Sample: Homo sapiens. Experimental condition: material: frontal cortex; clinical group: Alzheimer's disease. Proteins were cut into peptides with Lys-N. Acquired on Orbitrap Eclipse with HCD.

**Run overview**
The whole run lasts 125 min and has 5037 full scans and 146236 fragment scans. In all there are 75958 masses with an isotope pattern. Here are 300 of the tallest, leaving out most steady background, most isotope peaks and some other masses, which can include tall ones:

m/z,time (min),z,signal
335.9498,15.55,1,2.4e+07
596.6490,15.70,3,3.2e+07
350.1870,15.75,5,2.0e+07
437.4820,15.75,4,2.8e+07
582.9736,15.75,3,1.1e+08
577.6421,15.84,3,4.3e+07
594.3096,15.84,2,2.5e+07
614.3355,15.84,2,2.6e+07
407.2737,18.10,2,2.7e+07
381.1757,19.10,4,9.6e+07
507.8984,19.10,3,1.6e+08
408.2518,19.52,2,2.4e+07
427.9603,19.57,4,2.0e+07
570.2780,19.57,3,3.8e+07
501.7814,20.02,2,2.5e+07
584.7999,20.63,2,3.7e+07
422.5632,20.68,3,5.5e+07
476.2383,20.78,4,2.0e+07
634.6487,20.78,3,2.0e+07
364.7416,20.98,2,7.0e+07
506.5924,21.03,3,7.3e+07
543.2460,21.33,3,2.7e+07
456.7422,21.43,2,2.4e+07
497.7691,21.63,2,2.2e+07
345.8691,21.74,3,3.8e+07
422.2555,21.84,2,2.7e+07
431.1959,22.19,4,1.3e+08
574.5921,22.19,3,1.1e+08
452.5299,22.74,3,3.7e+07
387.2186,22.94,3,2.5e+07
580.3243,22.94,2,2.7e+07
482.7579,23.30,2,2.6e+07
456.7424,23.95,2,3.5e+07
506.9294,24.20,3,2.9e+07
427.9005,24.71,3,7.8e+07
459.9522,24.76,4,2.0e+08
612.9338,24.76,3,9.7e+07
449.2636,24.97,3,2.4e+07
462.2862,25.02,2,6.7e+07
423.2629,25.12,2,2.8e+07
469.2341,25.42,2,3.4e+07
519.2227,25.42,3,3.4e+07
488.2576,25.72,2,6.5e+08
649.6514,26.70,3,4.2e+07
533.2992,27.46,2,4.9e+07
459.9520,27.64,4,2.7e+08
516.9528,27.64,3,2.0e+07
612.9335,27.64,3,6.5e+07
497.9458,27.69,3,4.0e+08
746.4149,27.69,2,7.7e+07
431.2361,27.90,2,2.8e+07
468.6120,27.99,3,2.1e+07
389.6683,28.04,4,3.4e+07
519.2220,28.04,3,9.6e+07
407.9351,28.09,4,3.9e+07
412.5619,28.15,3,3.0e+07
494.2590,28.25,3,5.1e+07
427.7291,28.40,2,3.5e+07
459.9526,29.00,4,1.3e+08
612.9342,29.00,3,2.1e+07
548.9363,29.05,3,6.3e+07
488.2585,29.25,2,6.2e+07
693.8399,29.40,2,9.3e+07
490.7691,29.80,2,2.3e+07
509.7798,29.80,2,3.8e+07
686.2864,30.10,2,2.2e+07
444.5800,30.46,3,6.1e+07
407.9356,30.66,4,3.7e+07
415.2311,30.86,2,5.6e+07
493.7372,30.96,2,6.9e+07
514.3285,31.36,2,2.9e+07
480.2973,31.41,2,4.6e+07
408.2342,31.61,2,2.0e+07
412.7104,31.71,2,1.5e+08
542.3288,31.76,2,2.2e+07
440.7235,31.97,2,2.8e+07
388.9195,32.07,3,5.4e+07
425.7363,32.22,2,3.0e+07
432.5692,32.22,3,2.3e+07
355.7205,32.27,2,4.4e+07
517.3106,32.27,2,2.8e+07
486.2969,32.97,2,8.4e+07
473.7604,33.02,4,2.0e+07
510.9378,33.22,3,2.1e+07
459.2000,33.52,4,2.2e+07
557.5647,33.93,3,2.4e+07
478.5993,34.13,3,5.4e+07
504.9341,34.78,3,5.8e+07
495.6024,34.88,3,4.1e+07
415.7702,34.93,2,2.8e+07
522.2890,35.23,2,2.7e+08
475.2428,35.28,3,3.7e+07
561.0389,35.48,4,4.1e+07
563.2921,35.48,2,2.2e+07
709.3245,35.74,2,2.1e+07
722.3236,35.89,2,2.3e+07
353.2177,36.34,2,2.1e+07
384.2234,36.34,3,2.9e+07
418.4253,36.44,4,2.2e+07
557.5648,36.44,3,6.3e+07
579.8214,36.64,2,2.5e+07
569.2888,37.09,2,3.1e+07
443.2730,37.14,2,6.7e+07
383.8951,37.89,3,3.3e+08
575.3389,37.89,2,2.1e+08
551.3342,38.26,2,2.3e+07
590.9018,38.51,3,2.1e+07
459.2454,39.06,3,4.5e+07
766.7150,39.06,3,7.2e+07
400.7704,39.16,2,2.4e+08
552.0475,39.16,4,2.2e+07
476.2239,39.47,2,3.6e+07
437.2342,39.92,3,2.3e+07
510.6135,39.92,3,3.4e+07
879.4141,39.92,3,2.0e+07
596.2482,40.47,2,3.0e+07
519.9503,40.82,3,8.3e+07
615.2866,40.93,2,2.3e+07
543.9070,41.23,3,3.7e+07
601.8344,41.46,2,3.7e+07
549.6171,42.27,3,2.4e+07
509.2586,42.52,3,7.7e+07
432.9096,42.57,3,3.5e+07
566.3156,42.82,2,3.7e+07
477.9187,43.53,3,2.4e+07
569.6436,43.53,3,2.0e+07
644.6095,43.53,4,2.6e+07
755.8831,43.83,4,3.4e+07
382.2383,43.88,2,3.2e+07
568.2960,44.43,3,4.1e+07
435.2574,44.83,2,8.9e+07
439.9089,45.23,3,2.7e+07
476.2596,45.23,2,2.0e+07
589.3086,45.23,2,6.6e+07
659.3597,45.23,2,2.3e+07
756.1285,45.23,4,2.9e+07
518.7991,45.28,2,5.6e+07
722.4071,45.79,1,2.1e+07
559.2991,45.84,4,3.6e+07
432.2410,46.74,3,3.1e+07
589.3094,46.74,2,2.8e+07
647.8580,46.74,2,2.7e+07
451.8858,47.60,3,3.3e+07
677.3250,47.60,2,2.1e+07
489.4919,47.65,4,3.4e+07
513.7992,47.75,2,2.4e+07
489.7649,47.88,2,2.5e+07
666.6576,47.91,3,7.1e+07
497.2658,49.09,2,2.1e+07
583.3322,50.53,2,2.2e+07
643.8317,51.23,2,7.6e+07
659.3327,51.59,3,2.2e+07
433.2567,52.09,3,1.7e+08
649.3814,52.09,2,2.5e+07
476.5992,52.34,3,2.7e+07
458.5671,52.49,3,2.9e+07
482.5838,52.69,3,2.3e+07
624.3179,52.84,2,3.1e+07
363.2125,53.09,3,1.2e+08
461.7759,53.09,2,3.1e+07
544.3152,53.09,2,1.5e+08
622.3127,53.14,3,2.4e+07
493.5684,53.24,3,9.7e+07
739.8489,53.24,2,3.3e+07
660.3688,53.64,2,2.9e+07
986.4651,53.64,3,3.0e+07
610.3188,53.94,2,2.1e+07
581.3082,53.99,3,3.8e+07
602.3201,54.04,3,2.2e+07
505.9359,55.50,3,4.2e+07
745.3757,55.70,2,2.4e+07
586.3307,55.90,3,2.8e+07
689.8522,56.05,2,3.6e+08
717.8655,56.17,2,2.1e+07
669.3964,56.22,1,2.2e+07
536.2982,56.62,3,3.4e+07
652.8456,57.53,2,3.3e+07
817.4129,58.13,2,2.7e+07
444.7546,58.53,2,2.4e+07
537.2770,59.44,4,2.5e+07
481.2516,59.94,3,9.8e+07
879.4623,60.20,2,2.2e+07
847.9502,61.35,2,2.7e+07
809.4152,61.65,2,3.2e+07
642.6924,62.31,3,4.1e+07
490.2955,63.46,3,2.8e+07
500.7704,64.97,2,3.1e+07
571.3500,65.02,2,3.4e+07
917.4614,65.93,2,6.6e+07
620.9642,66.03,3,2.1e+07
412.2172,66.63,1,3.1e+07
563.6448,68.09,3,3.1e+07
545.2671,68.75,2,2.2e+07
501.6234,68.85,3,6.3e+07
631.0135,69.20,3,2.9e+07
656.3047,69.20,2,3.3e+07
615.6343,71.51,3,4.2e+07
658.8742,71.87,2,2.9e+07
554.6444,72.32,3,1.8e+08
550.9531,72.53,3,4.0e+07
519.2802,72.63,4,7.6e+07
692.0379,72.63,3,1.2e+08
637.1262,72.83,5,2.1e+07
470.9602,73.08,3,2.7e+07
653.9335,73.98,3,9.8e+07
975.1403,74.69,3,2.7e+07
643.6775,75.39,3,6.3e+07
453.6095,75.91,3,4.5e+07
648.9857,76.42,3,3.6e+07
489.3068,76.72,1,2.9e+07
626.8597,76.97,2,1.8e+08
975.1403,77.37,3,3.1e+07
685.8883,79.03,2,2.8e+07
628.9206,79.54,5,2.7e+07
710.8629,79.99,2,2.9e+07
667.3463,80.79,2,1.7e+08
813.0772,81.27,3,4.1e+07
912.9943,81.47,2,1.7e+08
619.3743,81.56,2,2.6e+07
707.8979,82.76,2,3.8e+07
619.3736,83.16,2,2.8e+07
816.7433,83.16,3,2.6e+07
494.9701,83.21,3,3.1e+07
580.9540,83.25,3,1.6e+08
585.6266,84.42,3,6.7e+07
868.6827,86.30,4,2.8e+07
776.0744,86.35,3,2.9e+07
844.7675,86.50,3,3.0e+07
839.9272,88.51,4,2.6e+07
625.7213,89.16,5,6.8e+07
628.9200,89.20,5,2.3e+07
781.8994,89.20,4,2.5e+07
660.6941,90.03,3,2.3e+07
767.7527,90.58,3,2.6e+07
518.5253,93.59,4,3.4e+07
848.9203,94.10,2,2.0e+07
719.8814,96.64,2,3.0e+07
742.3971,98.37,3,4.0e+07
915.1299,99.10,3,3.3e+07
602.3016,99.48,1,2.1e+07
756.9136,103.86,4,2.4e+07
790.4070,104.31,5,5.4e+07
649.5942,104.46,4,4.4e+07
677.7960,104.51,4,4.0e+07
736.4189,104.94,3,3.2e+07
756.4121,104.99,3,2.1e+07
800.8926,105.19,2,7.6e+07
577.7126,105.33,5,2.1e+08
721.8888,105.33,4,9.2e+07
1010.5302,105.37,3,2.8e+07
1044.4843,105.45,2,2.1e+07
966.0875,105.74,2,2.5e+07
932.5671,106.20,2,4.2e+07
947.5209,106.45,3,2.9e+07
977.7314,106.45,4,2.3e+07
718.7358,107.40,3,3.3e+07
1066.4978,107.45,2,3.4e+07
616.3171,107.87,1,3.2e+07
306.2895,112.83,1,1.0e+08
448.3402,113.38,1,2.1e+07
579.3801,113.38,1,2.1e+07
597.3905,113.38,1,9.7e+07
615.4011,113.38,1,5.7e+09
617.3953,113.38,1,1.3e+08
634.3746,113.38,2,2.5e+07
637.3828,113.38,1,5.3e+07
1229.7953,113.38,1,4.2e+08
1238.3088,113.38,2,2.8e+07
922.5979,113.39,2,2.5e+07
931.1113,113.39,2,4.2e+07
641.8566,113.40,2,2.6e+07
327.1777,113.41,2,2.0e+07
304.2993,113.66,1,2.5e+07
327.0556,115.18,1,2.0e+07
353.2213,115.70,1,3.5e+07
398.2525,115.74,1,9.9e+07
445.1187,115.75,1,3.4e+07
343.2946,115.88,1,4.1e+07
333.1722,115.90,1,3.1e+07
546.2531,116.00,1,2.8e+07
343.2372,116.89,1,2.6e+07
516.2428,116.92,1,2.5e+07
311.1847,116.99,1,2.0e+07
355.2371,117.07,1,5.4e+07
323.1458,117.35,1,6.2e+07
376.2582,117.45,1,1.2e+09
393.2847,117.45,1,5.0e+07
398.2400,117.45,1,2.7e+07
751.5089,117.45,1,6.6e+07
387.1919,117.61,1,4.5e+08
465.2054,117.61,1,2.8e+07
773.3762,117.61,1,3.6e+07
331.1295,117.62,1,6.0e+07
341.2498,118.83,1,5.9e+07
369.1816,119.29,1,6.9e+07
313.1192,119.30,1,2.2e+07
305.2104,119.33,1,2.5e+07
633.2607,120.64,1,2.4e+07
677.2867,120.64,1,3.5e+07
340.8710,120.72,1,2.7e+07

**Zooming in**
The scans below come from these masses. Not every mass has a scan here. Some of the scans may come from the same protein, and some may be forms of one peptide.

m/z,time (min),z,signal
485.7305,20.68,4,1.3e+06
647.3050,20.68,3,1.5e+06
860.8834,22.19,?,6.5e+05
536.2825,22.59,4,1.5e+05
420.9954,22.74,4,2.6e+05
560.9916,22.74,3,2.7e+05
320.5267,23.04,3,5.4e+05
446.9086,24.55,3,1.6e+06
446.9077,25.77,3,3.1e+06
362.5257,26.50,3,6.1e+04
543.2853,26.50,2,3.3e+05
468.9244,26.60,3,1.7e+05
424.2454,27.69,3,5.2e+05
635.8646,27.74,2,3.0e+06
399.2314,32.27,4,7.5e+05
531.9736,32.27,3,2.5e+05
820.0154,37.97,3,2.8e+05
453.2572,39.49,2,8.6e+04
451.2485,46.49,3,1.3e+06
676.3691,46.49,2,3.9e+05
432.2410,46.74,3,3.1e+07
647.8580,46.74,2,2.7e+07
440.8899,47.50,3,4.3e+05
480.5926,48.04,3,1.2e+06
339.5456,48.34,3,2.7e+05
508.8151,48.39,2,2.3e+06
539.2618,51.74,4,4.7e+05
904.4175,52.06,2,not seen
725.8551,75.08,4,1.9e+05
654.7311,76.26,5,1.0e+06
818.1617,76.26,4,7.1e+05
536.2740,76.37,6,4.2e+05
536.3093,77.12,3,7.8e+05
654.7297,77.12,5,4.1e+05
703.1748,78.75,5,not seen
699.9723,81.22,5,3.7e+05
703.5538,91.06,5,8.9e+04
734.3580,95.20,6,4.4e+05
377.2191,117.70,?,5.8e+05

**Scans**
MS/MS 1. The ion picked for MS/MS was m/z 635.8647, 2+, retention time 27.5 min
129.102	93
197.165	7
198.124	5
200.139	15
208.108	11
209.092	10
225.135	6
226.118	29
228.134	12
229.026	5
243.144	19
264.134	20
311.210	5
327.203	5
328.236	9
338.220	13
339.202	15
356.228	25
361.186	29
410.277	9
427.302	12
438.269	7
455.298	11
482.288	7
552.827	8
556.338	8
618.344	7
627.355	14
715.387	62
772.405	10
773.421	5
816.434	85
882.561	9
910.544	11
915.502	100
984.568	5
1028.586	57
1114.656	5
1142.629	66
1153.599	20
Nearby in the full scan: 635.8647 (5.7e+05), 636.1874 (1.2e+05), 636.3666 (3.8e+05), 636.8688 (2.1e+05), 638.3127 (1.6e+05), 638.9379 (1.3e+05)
Matched peaks: 816.43 is y7, 915.50 is y8, 1028.59 is y9, 1142.63 is y10, 243.14 is b2, 356.23 is b3, 455.30 is b4, 225.14 is b2-H2O, 226.12 is b2-NH3, 338.22 is b3-H2O, 339.20 is b3-NH3, 438.27 is b4-NH3, 328.24 is a3, 427.30 is a4, 627.36 is precursor-NH3^2, 200.14 is NL-CO internal, 228.13 is NL internal, 327.20 is NLV internal
Leading candidate: KNLVELAELEL [90%]
From: Sorting nexin-6 (SNX6, Q9UNH7)

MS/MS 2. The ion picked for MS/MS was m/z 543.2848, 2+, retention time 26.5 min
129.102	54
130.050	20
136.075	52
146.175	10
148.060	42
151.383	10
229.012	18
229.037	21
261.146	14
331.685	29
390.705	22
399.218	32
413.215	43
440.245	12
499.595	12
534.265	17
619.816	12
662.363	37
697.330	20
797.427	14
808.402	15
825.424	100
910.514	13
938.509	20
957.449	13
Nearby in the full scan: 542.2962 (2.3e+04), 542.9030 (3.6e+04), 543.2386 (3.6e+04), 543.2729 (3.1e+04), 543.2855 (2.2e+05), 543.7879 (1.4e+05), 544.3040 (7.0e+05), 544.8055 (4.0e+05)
Matched peaks: 148.06 is y1, 261.15 is y2, 662.36 is b6, 331.69 is b6^2, 825.42 is b7, 413.22 is b7^2, 938.51 is b8, 130.05 is y1-H2O, 808.40 is b7-NH3, 797.43 is a7, 910.51 is a8, 534.27 is PVHAE internal, 697.33 is PVHAEY internal, 136.08 is Imm-Y
Leading candidate: KPVHAEYLE [99%]
From: Diphosphoinositol polyphosphate phosphohydrolase 2 (NUDT4, Q9NZJ9) (or a close relative)

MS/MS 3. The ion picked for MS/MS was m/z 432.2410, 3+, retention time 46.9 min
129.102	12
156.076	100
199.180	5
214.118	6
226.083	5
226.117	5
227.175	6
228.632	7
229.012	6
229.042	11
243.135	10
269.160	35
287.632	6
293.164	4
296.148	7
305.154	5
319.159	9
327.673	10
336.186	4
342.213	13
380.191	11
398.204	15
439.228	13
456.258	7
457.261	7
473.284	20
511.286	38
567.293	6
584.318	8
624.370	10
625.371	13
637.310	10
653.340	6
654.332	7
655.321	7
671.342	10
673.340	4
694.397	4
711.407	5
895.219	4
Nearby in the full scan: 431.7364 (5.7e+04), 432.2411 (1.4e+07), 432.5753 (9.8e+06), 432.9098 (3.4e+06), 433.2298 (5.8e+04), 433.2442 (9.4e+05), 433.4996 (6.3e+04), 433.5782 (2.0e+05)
Matched peaks: 156.08 is y1, 269.16 is y2, 398.20 is y3, 511.29 is y4, 624.37 is y5, 711.41 is y6, 342.21 is b3, 456.26 is b4, 228.63 is b4^2, 584.32 is b5, 671.34 is b6, 380.19 is y3-H2O, 226.12 is b2-NH3, 439.23 is b4-NH3, 567.29 is b5-NH3, 653.34 is b6-H2O, 199.18 is LL-CO internal, 214.12 is NV internal, 227.18 is LL internal, 243.14 is LE internal
Leading candidate: KNVNQSLLELH [99%]
From: Ferritin heavy chain (FTH1, P02794) (or a close relative)

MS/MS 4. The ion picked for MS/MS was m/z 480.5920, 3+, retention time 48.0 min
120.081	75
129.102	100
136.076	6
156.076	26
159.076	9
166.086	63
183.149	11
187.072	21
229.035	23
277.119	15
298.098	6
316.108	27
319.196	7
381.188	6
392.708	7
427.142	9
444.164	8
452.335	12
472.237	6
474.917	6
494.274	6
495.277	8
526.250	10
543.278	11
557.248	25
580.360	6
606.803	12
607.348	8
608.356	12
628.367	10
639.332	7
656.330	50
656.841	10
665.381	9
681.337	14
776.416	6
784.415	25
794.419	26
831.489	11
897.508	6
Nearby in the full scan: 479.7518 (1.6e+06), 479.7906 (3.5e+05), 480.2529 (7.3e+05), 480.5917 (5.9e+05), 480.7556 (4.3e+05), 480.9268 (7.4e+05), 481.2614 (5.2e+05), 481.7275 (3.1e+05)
Matched peaks: 156.08 is y1, 316.11 is y2, 444.16 is y3, 557.25 is y4, 784.42 is y6, 392.71 is y6^2, 606.80 is y10^2, 472.24 is b4, 543.28 is b5, 298.10 is y2-H2O, 427.14 is y3-NH3, 526.25 is b5-NH3, 639.33 is b6-NH3, 474.92 is precursor-NH3^3
Leading candidate: KVEDAIKVLQC[+57.0215]H [99%]
From: Diphosphoinositol polyphosphate phosphohydrolase 2 (NUDT4, Q9NZJ9) (or a close relative)

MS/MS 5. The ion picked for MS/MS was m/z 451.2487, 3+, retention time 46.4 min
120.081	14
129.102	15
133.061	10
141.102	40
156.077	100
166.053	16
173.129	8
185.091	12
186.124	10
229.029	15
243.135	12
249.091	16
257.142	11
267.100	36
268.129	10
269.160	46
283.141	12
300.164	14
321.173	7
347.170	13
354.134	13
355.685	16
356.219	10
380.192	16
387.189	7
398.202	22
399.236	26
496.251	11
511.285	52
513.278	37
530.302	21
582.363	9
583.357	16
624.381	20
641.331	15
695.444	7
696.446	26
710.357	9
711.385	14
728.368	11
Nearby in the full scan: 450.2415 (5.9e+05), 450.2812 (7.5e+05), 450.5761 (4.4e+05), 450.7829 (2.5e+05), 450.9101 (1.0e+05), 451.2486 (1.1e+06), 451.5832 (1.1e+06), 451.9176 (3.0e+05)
Compared with scan 3, the neutral mass is about 57.02 Da heavier. Recurring here: scan 3's y1, y2, y3, y4 and y5. Moved by the same mass, divided by the ion's charge: scan 3's b3 to 399.24, b4 to 513.28, b4^2 to 257.14, b5 to 641.33, b6 to 728.37.
Matched peaks: 156.08 is y1, 269.16 is y2, 398.20 is y3, 511.29 is y4, 624.38 is y5, 186.12 is b1, 300.16 is b2, 399.24 is b3, 513.28 is b4, 257.14 is b4^2, 641.33 is b5, 321.17 is b5^2, 728.37 is b6, 380.19 is y3-H2O, 283.14 is b2-NH3, 496.25 is b4-NH3, 710.36 is b6-H2O, 355.69 is b6-H2O^2, 243.14 is LE internal, 356.22 is LLE internal
Leading candidate: [+57.0215]-KNVNQSLLELH [85%]
From: Ferritin heavy chain (FTH1, P02794) (or a close relative)

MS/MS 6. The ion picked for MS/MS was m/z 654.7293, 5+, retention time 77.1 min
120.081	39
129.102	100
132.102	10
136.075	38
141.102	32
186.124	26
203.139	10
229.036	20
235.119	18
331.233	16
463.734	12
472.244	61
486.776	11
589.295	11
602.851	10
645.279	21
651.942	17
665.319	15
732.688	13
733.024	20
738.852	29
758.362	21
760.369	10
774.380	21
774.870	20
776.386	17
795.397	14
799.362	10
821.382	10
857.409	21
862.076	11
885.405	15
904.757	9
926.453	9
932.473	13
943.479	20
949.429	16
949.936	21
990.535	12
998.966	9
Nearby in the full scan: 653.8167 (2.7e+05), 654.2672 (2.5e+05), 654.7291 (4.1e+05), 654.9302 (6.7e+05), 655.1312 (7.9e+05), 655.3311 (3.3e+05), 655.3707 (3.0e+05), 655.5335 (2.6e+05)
Matched peaks: 132.10 is y1, 203.14 is y2, 331.23 is y3, 776.39 is y19^3, 186.12 is b1, 943.48 is b8, 472.24 is b8^2, 589.30 is b10^2, 904.76 is b22^3, 141.10 is b2-H2O^2, 926.45 is b8-NH3, 463.73 is b8-NH3^2, 235.12 is PH internal, 120.08 is Imm-F, 136.08 is Imm-Y
Leading candidate: [+57.0215]-KLATDKNDPHLC[+57.0215]DFIETHYLNEQVKAI [10%]; KLATD[+57.0215]KNDPHLC[+57.0215]DFIETHYLNEQVKAI [10%]; KLATDKND[+57.0215]PHLC[+57.0215]DFIETHYLNEQVKAI [10%]; KLATDK[+57.0215]NDPHLC[+57.0215]DFIETHYLNEQVKAI [10%]
From: Ferritin heavy chain (FTH1, P02794), if the peptide is right

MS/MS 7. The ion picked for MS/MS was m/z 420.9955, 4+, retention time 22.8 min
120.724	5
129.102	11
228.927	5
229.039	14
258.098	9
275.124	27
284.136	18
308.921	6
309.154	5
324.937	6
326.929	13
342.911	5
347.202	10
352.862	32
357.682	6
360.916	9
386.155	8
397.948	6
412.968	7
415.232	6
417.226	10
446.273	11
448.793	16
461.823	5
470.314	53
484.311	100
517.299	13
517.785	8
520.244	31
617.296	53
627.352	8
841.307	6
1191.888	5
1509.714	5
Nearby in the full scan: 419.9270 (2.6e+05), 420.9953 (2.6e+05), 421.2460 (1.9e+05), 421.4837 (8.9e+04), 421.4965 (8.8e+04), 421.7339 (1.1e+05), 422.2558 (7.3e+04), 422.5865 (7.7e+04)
Matched peaks: 520.24 is y6, 617.30 is y7, 309.15 is y7^2, 357.68 is y8^2, 448.79 is b8^2, 484.31 is b9^2
Leading candidate: KRASARILAPPGGRSSG [90%]
From: Dihydropyrimidinase-related protein 5 (DPYSL5, Q9BPU6)

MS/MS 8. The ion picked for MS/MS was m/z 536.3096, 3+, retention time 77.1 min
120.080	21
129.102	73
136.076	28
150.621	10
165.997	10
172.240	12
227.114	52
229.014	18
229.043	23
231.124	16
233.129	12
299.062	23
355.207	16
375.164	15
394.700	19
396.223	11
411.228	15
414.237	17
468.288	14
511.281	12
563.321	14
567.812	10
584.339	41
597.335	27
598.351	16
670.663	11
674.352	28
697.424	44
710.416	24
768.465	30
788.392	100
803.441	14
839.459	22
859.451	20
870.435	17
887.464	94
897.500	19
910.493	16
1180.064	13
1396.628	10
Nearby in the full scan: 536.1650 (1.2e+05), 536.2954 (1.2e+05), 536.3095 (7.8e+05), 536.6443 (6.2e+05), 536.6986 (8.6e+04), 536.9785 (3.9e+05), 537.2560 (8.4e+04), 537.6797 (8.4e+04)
Matched peaks: 227.11 is y2, 355.21 is y3, 468.29 is y4, 597.34 is y5, 710.42 is y6, 839.46 is y7, 910.49 is y8, 584.34 is b5, 697.42 is b6, 768.47 is b7, 897.50 is b8, 411.23 is y7-H2O^2, 567.81 is y10-H2O^2
Leading candidate: KNLVELAELELKHA [99%]
From: Sorting nexin-6 (SNX6, Q9UNH7)

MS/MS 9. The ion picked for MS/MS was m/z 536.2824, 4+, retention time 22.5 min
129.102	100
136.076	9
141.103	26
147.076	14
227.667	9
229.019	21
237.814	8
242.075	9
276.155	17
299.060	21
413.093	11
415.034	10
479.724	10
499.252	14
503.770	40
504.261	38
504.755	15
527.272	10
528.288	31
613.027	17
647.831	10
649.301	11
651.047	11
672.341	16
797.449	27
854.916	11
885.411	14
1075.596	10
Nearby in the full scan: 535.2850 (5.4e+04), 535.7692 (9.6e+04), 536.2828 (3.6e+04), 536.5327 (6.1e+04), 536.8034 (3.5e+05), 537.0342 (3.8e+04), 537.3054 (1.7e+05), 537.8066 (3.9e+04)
Matched peaks: none
Leading candidate: no peptide assigned

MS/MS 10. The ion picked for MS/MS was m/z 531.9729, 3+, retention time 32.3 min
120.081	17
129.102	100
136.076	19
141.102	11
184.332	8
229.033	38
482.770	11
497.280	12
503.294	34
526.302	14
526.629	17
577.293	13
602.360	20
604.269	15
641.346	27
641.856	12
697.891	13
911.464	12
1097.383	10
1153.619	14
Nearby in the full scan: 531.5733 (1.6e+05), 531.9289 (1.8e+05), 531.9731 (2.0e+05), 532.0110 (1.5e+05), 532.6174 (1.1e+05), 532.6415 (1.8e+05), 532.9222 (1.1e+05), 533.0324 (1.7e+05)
Matched peaks: 503.29 is y4, 602.36 is y5, 911.46 is y8, 577.29 is y10^2, 641.35 is y11^2, 697.89 is y12^2, 526.30 is precursor-NH3^3
Leading candidate: KAIKELGDHVTNLR [90%]
From: Ferritin heavy chain (FTH1, P02794)

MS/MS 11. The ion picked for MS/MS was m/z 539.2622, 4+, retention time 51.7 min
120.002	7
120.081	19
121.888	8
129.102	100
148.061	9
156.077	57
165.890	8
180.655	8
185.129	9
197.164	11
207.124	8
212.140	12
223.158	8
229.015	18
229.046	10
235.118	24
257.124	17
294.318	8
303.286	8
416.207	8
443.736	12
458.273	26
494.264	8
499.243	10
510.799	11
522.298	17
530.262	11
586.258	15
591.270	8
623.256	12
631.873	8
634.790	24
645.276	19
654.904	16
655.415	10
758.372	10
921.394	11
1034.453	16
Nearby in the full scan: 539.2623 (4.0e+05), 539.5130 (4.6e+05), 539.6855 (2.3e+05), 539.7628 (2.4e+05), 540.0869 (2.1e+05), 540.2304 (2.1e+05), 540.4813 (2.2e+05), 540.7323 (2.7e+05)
Matched peaks: 156.08 is y1, 257.12 is y2, 499.24 is y4, 921.39 is y7, 1034.45 is y8, 586.26 is y9^2, 634.79 is y10^2, 443.74 is b8^2, 623.26 is PHLC[+57.0215]D internal, 120.08 is Imm-F
Leading candidate: KLATDKNDPHLC[+57.0215]DFIETH [90%]
From: Ferritin heavy chain (FTH1, P02794)

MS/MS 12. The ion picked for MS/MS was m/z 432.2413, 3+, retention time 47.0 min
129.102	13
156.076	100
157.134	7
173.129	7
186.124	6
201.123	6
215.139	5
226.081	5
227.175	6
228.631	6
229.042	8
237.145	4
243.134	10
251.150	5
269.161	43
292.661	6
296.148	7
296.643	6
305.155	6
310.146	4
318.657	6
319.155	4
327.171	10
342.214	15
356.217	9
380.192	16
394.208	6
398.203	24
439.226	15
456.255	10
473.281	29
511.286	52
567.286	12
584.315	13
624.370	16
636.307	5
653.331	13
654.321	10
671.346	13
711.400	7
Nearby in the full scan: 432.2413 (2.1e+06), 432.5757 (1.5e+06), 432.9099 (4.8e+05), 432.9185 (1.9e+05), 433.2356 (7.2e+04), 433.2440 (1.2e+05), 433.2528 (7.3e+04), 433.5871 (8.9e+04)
Same precursor as scan 3 and at about the same time. Recurring here: that scan's b5, b6, y1, y2, y3, y4, y5 and y6.
Matched peaks: 156.08 is y1, 269.16 is y2, 398.20 is y3, 511.29 is y4, 624.37 is y5, 711.40 is y6, 342.21 is b3, 456.26 is b4, 228.63 is b4^2, 584.32 is b5, 292.66 is b5^2, 671.35 is b6, 251.15 is y2-H2O, 380.19 is y3-H2O, 439.23 is b4-NH3, 567.29 is b5-NH3, 653.33 is b6-H2O, 654.32 is b6-NH3, 327.17 is b6-H2O^2, 173.13 is SL-CO internal, 201.12 is SL internal, 215.14 is LE-CO internal, 227.18 is LL internal, 243.13 is LE internal, 356.22 is LLE internal
Leading candidate: KNVNQSLLELH [99%]
From: Ferritin heavy chain (FTH1, P02794) (or a close relative)

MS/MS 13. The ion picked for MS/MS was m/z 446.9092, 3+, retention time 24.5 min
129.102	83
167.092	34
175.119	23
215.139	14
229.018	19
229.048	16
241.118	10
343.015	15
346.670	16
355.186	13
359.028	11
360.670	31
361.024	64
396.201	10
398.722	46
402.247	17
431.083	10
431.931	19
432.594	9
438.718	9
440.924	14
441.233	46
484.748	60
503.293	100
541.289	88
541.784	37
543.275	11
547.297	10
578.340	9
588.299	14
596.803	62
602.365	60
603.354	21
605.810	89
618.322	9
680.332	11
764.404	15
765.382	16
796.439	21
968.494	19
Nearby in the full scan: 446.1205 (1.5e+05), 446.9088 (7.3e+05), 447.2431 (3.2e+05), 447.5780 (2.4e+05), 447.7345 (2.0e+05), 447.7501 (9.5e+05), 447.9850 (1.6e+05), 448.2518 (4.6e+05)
Matched peaks: 175.12 is y1, 402.25 is y3, 503.29 is y4, 602.37 is y5, 796.44 is y6, 398.72 is y6^2, 968.49 is y8, 484.75 is y8^2, 541.29 is y9^2, 605.81 is y10^2, 543.28 is b5, 596.80 is y10-H2O^2, 241.12 is b2-NH3, 360.67 is b6-NH3^2, 441.23 is precursor-NH3^3
Leading candidate: KELGDH[+57.0215]VTNLR [75%]
From: Ferritin heavy chain (FTH1, P02794), if the peptide is right

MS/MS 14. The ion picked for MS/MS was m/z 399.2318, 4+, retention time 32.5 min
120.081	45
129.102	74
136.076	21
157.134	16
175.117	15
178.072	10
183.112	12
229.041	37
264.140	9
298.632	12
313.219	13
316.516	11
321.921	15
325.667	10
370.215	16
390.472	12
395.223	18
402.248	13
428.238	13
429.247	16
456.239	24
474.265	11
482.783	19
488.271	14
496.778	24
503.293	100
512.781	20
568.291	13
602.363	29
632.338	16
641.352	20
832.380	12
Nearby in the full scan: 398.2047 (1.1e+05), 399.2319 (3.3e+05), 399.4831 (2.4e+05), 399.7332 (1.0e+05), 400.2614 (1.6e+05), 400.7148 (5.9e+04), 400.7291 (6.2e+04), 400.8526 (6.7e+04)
The same neutral mass as scan 10, in a different charge state and at about the same time. Shared peaks include that scan's y4, y5 and y11^2.
Matched peaks: 175.12 is y1, 402.25 is y3, 503.29 is y4, 602.36 is y5, 370.22 is y6^2, 456.24 is y8^2, 512.78 is y9^2, 641.35 is y11^2, 313.22 is b3, 496.78 is b9^2, 568.29 is y10-H2O^2, 632.34 is y11-H2O^2, 183.11 is b2-NH3, 488.27 is b9-NH3^2
Leading candidate: KAIKELGDHVTNLR [99%]
From: Ferritin heavy chain (FTH1, P02794)

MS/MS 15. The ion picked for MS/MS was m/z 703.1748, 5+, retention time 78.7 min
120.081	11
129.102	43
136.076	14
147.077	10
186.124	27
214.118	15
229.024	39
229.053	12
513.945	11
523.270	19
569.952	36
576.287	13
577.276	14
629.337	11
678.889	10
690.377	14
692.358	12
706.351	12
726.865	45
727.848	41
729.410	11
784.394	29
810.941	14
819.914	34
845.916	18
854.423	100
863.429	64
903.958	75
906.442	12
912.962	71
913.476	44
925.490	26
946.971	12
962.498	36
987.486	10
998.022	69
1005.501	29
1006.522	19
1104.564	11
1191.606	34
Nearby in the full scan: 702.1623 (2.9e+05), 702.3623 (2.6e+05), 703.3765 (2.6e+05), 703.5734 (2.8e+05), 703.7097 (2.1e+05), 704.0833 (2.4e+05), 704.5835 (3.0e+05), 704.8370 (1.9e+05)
Matched peaks: 629.34 is y12^2, 678.89 is y13^2, 729.41 is y14^2, 810.94 is y15^2, 925.49 is y18^2, 726.87 is b13^2, 690.38 is b6-H2O, 136.08 is Imm-Y
Leading candidate: KYVAVM[+15.9949]PPHIGDQPLTGAYTVTLDGRGPSRVIS [60%]
From: Flavin reductase (NADPH) (BLVRB, P30043), if the peptide is right

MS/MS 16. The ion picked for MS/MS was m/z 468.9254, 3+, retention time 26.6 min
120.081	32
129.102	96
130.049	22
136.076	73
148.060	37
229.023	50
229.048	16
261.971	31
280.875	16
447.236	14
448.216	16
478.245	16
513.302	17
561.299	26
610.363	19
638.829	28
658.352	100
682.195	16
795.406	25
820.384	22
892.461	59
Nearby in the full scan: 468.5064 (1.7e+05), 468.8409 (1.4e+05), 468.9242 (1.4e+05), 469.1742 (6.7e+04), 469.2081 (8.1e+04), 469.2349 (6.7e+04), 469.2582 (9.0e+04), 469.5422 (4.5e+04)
Matched peaks: 448.22 is y4, 561.30 is y5, 658.35 is y6, 795.41 is y7, 892.46 is y8, 638.83 is y12^2, 513.30 is b5, 610.36 is b6
Leading candidate: KPSSLPHPLEGSR [99%]
From: Opioid growth factor receptor (OGFR, Q9NZT2)

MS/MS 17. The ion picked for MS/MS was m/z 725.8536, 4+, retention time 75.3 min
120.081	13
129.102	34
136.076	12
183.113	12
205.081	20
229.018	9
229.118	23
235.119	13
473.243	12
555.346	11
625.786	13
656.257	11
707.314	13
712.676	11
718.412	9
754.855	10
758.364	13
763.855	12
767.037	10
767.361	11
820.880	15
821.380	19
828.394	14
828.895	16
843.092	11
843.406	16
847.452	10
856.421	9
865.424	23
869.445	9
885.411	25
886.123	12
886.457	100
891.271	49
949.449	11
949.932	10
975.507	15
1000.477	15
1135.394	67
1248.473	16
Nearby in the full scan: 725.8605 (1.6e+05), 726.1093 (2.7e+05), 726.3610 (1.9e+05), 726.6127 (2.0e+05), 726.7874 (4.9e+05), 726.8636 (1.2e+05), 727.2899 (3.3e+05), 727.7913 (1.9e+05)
Matched peaks: 886.46 is b8, 754.86 is b13^2, 828.39 is b14^2, 949.45 is b16^2, 712.68 is b18^3, 767.04 is b19^3, 229.12 is y2-NH3, 885.41 is y7-NH3, 869.45 is b8-NH3, 120.08 is Imm-F, 136.08 is Imm-Y, 828.90 is b14^2 M+1
Leading candidate: KLATDKNDPHLC[+57.0215]DFIETHYLNEQV [90%]
From: Ferritin heavy chain (FTH1, P02794)

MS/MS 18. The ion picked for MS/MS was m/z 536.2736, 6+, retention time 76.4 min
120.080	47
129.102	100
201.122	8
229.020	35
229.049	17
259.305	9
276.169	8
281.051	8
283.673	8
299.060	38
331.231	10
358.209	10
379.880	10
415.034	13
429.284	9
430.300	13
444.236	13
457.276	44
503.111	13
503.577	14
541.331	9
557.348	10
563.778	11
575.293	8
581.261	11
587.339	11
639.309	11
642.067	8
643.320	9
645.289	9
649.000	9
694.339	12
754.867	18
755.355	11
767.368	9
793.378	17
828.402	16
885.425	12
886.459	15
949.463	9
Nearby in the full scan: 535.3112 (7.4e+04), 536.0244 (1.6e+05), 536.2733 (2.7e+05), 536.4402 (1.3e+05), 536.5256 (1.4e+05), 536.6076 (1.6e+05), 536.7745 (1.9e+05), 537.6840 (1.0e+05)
Against scan 17, this peptide measures about 312.21 Da heavier. The peaks in common include scan 17's b8, b13^2, b14^2 and b16^2.
Matched peaks: 331.23 is y3, 430.30 is y4, 886.46 is b8, 754.87 is b13^2, 503.58 is b13^3, 828.40 is b14^2, 949.46 is b16^2, 541.33 is y5-NH3, 120.08 is Imm-F
Leading candidate: KLATDKNDPHLC[+57.0215]DFIETHYLNEQVKAI [60%]
From: Ferritin heavy chain (FTH1, P02794), if the peptide is right

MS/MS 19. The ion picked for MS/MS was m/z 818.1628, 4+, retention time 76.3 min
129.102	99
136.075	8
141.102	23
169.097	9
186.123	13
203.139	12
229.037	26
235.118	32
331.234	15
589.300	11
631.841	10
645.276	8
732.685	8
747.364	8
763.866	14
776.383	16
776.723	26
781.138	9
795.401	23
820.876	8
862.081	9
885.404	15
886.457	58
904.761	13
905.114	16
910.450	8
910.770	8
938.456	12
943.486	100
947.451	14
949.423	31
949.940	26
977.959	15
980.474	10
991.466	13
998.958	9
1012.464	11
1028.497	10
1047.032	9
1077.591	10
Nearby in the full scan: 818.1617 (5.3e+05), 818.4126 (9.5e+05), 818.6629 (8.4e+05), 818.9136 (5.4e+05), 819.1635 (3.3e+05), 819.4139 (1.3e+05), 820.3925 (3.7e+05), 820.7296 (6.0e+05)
Matched peaks: 203.14 is y2, 331.23 is y3, 1077.59 is y9, 910.45 is y15^2, 1047.03 is y17^2, 776.38 is y19^3, 186.12 is b1, 943.49 is b8, 589.30 is b10^2, 977.96 is b16^2, 1028.50 is b17^2, 904.76 is b22^3, 947.45 is b23^3, 980.47 is b24^3, 141.10 is b2-H2O^2, 136.08 is Imm-Y, 776.72 is y19^3 M+1
Leading candidate: [+57.0215]-KLATDKNDPHLC[+57.0215]DFIETHYLNEQVKAI [10%]; KLATDKNDPH[+57.0215]LC[+57.0215]DFIETHYLNEQVKAI [5%]; KLATD[+57.0215]KNDPHLC[+57.0215]DFIETHYLNEQVKAI [5%]; KLATDKND[+57.0215]PHLC[+57.0215]DFIETHYLNEQVKAI [5%]
From: Ferritin heavy chain (FTH1, P02794), if the peptide is right

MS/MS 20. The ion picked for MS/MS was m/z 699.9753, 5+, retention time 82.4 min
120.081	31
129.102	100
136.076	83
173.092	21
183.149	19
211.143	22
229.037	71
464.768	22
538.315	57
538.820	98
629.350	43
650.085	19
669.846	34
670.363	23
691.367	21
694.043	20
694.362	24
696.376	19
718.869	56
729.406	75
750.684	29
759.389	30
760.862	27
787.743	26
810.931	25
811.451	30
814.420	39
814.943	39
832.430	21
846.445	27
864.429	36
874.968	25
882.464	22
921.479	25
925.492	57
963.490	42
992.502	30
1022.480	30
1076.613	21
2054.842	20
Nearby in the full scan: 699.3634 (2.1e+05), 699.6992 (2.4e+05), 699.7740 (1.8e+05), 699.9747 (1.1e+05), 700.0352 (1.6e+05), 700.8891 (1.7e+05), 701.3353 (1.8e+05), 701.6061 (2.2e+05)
Matched peaks: 464.77 is y9^2, 629.35 is y12^2, 729.41 is y14^2, 810.93 is y15^2, 846.45 is y16^2, 874.97 is y17^2, 925.49 is y18^2, 718.87 is b13^2, 670.36 is y13-NH3^2, 814.94 is b15-H2O^2, 696.38 is precursor-H2O^5, 136.08 is Imm-Y
Leading candidate: KYVAVMPPHIGDQPLTGAYTVTLDGRGPSRVIS [90%]
From: Flavin reductase (NADPH) (BLVRB, P30043)

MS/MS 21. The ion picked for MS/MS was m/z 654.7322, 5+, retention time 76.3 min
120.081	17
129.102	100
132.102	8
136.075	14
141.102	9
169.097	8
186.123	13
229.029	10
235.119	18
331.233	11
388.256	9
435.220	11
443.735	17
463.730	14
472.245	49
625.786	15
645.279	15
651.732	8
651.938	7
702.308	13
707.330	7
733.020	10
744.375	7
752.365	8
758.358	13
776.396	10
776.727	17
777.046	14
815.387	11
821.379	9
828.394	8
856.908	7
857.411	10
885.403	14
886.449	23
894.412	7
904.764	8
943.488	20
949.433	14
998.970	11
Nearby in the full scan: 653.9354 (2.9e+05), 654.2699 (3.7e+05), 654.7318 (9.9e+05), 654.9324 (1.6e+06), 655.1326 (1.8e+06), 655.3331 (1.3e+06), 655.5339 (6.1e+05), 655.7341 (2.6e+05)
Matched peaks: 132.10 is y1, 331.23 is y3, 776.40 is y19^3, 186.12 is b1, 943.49 is b8, 472.25 is b8^2, 856.91 is b14^2, 904.76 is b22^3, 141.10 is b2-H2O^2, 463.73 is b8-NH3^2, 120.08 is Imm-F, 136.08 is Imm-Y, 776.73 is y19^3 M+1, 857.41 is b14^2 M+1
Leading candidate: [+57.0215]-KLATDKNDPHLC[+57.0215]DFIETHYLNEQVKAI [15%]; KLATD[+57.0215]KNDPHLC[+57.0215]DFIETHYLNEQVKAI [5%]; KLATDKND[+57.0215]PHLC[+57.0215]DFIETHYLNEQVKAI [5%]; KLATDK[+57.0215]NDPHLC[+57.0215]DFIETHYLNEQVKAI [5%]
From: Ferritin heavy chain (FTH1, P02794), if the peptide is right

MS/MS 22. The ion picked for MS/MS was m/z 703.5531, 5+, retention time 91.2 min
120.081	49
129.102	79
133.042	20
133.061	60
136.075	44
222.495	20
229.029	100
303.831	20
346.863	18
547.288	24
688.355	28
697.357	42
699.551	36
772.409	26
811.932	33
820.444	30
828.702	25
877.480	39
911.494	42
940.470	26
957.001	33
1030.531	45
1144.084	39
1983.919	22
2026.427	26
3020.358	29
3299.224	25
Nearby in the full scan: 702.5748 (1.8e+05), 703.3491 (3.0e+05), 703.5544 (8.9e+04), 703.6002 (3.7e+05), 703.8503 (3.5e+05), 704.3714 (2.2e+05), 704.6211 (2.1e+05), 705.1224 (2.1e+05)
Matched peaks: none
Leading candidate: no peptide assigned

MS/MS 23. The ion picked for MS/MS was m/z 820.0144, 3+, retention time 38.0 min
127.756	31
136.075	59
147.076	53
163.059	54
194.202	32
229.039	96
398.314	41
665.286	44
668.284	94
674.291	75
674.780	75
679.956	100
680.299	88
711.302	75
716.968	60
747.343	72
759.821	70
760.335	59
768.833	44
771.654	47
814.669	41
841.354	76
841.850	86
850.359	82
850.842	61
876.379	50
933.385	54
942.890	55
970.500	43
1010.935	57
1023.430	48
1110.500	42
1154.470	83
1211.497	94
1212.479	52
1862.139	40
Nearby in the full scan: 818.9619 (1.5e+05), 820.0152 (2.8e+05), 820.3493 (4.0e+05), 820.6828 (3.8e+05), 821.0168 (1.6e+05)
Matched peaks: 147.08 is y1, 1110.50 is y9, 747.34 is b6, 876.38 is b7, 1154.47 is b9, 1211.50 is b10, 674.78 is b11^2, 768.83 is b13^2, 850.36 is b14^2, 1010.94 is b17^2, 759.82 is b13-H2O^2, 841.35 is b14-H2O^2, 841.85 is b14-NH3^2, 933.39 is b16-H2O^2, 136.08 is Imm-Y
Leading candidate: RC[+57.0215]LTTDEYDGHSTYPSHQYQ [90%]
From: Flavin reductase (NADPH) (BLVRB, P30043)

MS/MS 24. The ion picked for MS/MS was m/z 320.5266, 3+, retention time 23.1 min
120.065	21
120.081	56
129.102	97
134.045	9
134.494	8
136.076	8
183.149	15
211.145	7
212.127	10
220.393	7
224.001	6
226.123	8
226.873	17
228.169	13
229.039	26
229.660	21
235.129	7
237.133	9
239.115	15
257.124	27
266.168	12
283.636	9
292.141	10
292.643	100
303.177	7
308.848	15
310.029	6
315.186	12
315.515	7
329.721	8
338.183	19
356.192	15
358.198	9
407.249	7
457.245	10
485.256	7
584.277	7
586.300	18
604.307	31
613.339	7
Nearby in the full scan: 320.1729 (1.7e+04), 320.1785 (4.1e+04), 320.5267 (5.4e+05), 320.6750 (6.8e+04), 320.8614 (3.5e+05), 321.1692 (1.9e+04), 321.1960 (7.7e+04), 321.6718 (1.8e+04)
Matched peaks: 120.07 is y1, 257.12 is y2, 356.19 is y3, 604.31 is y5, 228.17 is b2, 239.12 is y2-H2O, 338.18 is y3-H2O, 586.30 is y5-H2O, 211.15 is b2-NH3, 120.08 is Imm-F
Leading candidate: KVKFTVHT [99%]
From: Sorting nexin-6 (SNX6, Q9UNH7) (or a close relative)

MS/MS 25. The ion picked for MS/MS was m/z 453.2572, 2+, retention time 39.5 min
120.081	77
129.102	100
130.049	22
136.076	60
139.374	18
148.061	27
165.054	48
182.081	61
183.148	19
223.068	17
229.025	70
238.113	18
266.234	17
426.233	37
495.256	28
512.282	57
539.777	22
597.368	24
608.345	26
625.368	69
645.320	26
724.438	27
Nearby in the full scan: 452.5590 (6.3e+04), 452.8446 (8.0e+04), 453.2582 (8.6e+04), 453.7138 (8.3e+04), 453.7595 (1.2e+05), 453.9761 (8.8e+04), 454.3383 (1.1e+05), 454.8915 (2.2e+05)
Matched peaks: 182.08 is y1, 512.28 is b5, 625.37 is b6, 724.44 is b7, 495.26 is b5-NH3, 608.35 is b6-NH3, 597.37 is a6, 426.23 is PTNI internal, 136.08 is Imm-Y
Leading candidate: KAPTNIVY [85%]
From: Replication protein A 32 kDa subunit (RPA2, P15927)

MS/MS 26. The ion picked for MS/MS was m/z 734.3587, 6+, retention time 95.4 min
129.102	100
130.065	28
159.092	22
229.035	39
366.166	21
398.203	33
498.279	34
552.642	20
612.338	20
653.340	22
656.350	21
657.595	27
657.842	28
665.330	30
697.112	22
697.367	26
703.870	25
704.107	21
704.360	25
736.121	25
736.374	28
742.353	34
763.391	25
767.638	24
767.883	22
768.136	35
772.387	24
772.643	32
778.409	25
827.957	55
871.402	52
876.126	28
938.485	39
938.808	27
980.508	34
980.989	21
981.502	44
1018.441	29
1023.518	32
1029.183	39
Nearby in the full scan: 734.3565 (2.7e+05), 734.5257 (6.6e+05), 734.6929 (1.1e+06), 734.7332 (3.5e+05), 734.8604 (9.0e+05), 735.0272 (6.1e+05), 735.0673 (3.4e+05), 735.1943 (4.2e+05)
Matched peaks: 398.20 is y3, 742.35 is y6, 871.40 is y7, 1018.44 is y8, 612.34 is b5, 827.96 is b14^2, 876.13 is b22^3, 1029.18 is b26^3, 159.09 is Imm-W
Leading candidate: KLQNQRGGRIFLQDIKKPDC[+57.0215]DDWESGLNAM[+15.9949]EC[+57.0215]ALHLE [60%]
From: Ferritin heavy chain (FTH1, P02794), if the peptide is right

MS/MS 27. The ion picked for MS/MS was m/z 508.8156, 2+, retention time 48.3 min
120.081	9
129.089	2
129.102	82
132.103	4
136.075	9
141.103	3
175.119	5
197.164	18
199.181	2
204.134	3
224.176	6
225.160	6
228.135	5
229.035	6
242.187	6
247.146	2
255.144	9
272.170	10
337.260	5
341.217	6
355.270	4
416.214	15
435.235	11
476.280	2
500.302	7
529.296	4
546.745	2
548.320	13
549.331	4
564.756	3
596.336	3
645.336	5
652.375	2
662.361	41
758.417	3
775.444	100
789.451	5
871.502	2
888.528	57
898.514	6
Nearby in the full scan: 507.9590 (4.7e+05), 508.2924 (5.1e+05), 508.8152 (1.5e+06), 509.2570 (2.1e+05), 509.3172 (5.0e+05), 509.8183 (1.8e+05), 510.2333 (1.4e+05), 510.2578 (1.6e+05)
Matched peaks: 175.12 is y1, 272.17 is y2, 435.24 is y3, 548.32 is y4, 662.36 is y5, 775.44 is y6, 888.53 is y7, 242.19 is b2, 355.27 is b3, 255.14 is y2-NH3, 645.34 is y5-NH3, 758.42 is y6-NH3, 871.50 is y7-NH3, 224.18 is b2-H2O, 225.16 is b2-NH3, 337.26 is b3-H2O, 500.30 is precursor-NH3^2, 228.14 is LN internal, 341.22 is LLN internal, 136.08 is Imm-Y
Leading candidate: KLLNLYPR [99%]
From: Dihydropyrimidinase-related protein 5 (DPYSL5, Q9BPU6)

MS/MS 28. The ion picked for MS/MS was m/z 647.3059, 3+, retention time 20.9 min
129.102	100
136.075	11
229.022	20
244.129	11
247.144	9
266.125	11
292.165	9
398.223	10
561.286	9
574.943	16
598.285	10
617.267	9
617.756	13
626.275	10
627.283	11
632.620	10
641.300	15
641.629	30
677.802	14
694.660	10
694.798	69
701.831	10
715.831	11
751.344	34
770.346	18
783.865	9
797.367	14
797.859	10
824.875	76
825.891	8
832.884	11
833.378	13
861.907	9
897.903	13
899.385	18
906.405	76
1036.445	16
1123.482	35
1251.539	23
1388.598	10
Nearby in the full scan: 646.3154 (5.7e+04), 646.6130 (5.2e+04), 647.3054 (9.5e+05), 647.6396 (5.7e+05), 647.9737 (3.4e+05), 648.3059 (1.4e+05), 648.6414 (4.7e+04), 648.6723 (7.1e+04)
Matched peaks: 641.30 is y5, 770.35 is y6, 899.39 is y7, 1036.45 is y8, 1123.48 is y9, 1251.54 is y10, 626.28 is y10^2, 1388.60 is y11, 694.80 is y11^2, 751.34 is y12^2, 824.88 is y13^2, 906.41 is y14^2, 292.17 is b2, 617.27 is y10-H2O^2, 617.76 is y10-NH3^2, 897.90 is y14-NH3^2, 783.87 is b12-H2O^2, 641.63 is precursor-NH3^3, 266.13 is HQ internal, 561.29 is YFLH internal, 136.08 is Imm-Y
Leading candidate: KYFLHQSHEEREHAE [99%]
From: Ferritin heavy chain (FTH1, P02794)

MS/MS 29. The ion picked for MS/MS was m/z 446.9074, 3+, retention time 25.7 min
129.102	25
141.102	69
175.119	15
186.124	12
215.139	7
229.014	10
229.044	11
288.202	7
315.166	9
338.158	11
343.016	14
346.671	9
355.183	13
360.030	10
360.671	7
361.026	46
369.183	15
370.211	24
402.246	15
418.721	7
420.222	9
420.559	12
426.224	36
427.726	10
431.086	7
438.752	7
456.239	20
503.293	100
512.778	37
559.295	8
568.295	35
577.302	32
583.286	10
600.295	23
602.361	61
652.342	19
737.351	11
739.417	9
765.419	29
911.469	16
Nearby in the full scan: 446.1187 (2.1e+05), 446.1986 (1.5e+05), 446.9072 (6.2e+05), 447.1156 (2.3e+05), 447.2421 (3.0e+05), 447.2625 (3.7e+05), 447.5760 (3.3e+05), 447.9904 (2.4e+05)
Matched peaks: 175.12 is y1, 288.20 is y2, 402.25 is y3, 503.29 is y4, 602.36 is y5, 739.42 is y6, 370.21 is y6^2, 427.73 is y7^2, 911.47 is y8, 456.24 is y8^2, 512.78 is y9^2, 577.30 is y10^2, 315.17 is b2, 600.30 is b5, 737.35 is b6, 369.18 is b6^2, 418.72 is b7^2, 568.30 is y10-H2O^2, 360.67 is b6-NH3^2
Leading candidate: K[+57.0215]ELGDHVTNLR [50%]; [+57.0215]-KELGDHVTNLR [40%]
From: Ferritin heavy chain (FTH1, P02794)

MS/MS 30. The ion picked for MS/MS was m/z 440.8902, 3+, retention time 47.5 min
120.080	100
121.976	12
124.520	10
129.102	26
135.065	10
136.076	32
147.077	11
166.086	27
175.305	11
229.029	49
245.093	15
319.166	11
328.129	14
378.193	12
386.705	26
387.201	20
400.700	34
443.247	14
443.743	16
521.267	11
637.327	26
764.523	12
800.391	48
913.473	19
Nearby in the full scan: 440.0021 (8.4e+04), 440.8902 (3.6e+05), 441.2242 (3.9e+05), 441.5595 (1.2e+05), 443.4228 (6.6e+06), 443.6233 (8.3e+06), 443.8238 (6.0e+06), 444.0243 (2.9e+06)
Matched peaks: 166.09 is y1, 521.27 is y4, 637.33 is b5, 319.17 is b5^2, 800.39 is b6, 400.70 is b6^2, 913.47 is b7, 120.08 is Imm-F, 136.08 is Imm-Y
Leading candidate: KLEHEYIQNF [90%]
From: Microtubule-associated protein RP/EB family member 1 (MAPRE1, Q15691)

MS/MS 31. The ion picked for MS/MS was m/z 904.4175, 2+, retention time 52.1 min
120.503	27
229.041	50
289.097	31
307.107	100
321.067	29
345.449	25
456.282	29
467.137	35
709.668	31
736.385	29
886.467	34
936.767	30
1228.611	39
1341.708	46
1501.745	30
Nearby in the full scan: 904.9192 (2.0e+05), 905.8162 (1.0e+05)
Matched peaks: 307.11 is y2, 467.14 is y3, 456.28 is b4, 1228.61 is b11, 1341.71 is b12, 1501.75 is b13, 289.10 is y2-H2O, 321.07 is C[+57.0215]C[+57.0215] internal
Leading candidate: KDVLQAETSQQLC[+57.0215]C[+57.0215]Q [90%]
From: Sorting nexin-6 (SNX6, Q9UNH7)

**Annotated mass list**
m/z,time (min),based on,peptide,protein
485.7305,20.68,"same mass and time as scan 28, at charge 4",KYFLHQSHEEREHAE,FTH1
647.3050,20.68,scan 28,KYFLHQSHEEREHAE,FTH1
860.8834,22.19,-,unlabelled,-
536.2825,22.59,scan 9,unlabelled,-
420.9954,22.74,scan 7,KRASARILAPPGGRSSG,DPYSL5
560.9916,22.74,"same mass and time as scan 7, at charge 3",KRASARILAPPGGRSSG,DPYSL5
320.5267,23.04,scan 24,KVKFTVHT,SNX6 (or a close relative)
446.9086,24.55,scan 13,KELGDH[+57.0215]VTNLR (uncertain),"FTH1, if the peptide is right"
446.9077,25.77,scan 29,K[+57.0215]ELGDHVTNLR (site uncertain),FTH1
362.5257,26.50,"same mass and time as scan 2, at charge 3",KPVHAEYLE,NUDT4 (or a close relative)
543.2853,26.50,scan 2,KPVHAEYLE,NUDT4 (or a close relative)
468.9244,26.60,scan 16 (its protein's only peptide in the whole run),KPSSLPHPLEGSR,OGFR (rests on one peptide)
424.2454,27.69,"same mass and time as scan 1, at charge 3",KNLVELAELEL,SNX6
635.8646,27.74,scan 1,KNLVELAELEL,SNX6
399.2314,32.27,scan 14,KAIKELGDHVTNLR,FTH1
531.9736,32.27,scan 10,KAIKELGDHVTNLR,FTH1
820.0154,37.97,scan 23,RC[+57.0215]LTTDEYDGHSTYPSHQYQ,BLVRB
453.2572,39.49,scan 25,KAPTNIVY,RPA2
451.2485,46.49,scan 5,[+57.0215]-KNVNQSLLELH,FTH1 (or a close relative)
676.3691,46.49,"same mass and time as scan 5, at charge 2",[+57.0215]-KNVNQSLLELH,FTH1 (or a close relative)
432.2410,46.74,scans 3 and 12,KNVNQSLLELH,FTH1 (or a close relative)
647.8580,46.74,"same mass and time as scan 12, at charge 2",KNVNQSLLELH,FTH1 (or a close relative)
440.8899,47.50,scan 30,KLEHEYIQNF,MAPRE1
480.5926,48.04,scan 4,KVEDAIKVLQC[+57.0215]H,NUDT4 (or a close relative)
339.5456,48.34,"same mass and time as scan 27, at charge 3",KLLNLYPR,DPYSL5
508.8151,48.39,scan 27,KLLNLYPR,DPYSL5
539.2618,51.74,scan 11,KLATDKNDPHLC[+57.0215]DFIETH,FTH1
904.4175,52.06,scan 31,KDVLQAETSQQLC[+57.0215]C[+57.0215]Q,SNX6
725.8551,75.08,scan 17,KLATDKNDPHLC[+57.0215]DFIETHYLNEQV,FTH1
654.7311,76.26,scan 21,[+57.0215]-KLATDKNDPHLC[+57.0215]DFIETHYLNEQVKAI (only a guess),"FTH1, if the peptide is right"
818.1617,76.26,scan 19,[+57.0215]-KLATDKNDPHLC[+57.0215]DFIETHYLNEQVKAI (only a guess),"FTH1, if the peptide is right"
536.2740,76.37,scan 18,KLATDKNDPHLC[+57.0215]DFIETHYLNEQVKAI (uncertain),"FTH1, if the peptide is right"
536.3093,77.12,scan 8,KNLVELAELELKHA,SNX6
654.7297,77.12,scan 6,[+57.0215]-KLATDKNDPHLC[+57.0215]DFIETHYLNEQVKAI (only a guess),"FTH1, if the peptide is right"
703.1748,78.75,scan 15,KYVAVM[+15.9949]PPHIGDQPLTGAYTVTLDGRGPSRVIS (uncertain),"BLVRB, if the peptide is right"
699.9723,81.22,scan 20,KYVAVMPPHIGDQPLTGAYTVTLDGRGPSRVIS,BLVRB
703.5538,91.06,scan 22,unlabelled,-
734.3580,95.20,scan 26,KLQNQRGGRIFLQDIKKPDC[+57.0215]DDWESGLNAM[+15.9949]EC[+57.0215]ALHLE (uncertain),"FTH1, if the peptide is right"
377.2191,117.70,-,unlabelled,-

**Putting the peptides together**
- Scans 1, 8, 24 and 31: 4 peptides of Sorting nexin-6 (SNX6, Q9UNH7). These scans cover residues 45-52, 335-349 and 375-388 of its 406 residues. 1 of the peptides could also come from a close relative.
- Scans 2 and 4: 2 peptides of Diphosphoinositol polyphosphate phosphohydrolase 2 (NUDT4, Q9NZJ9). These scans cover residues 121-141 of its 180 residues. Each could also come from a close relative.
- Scans 3, 5, 10, 11, 12, 14, 17, 28 and 29: 6 peptides of Ferritin heavy chain (FTH1, P02794). These scans cover residues 54-68 and 109-157 of its 183 residues. 1 of the peptides could also come from a close relative. Scans 6, 13, 18, 19, 21 and 26 may belong here too.
- Scans 7 and 27: 2 peptides of Dihydropyrimidinase-related protein 5 (DPYSL5, Q9BPU6). These scans cover residues 383-390 and 546-562 of its 564 residues.
- Scans 20 and 23: 2 peptides of Flavin reductase (NADPH) (BLVRB, P30043). These scans cover residues 145-177 and 187-206 of its 206 residues. Scan 15 may belong here too.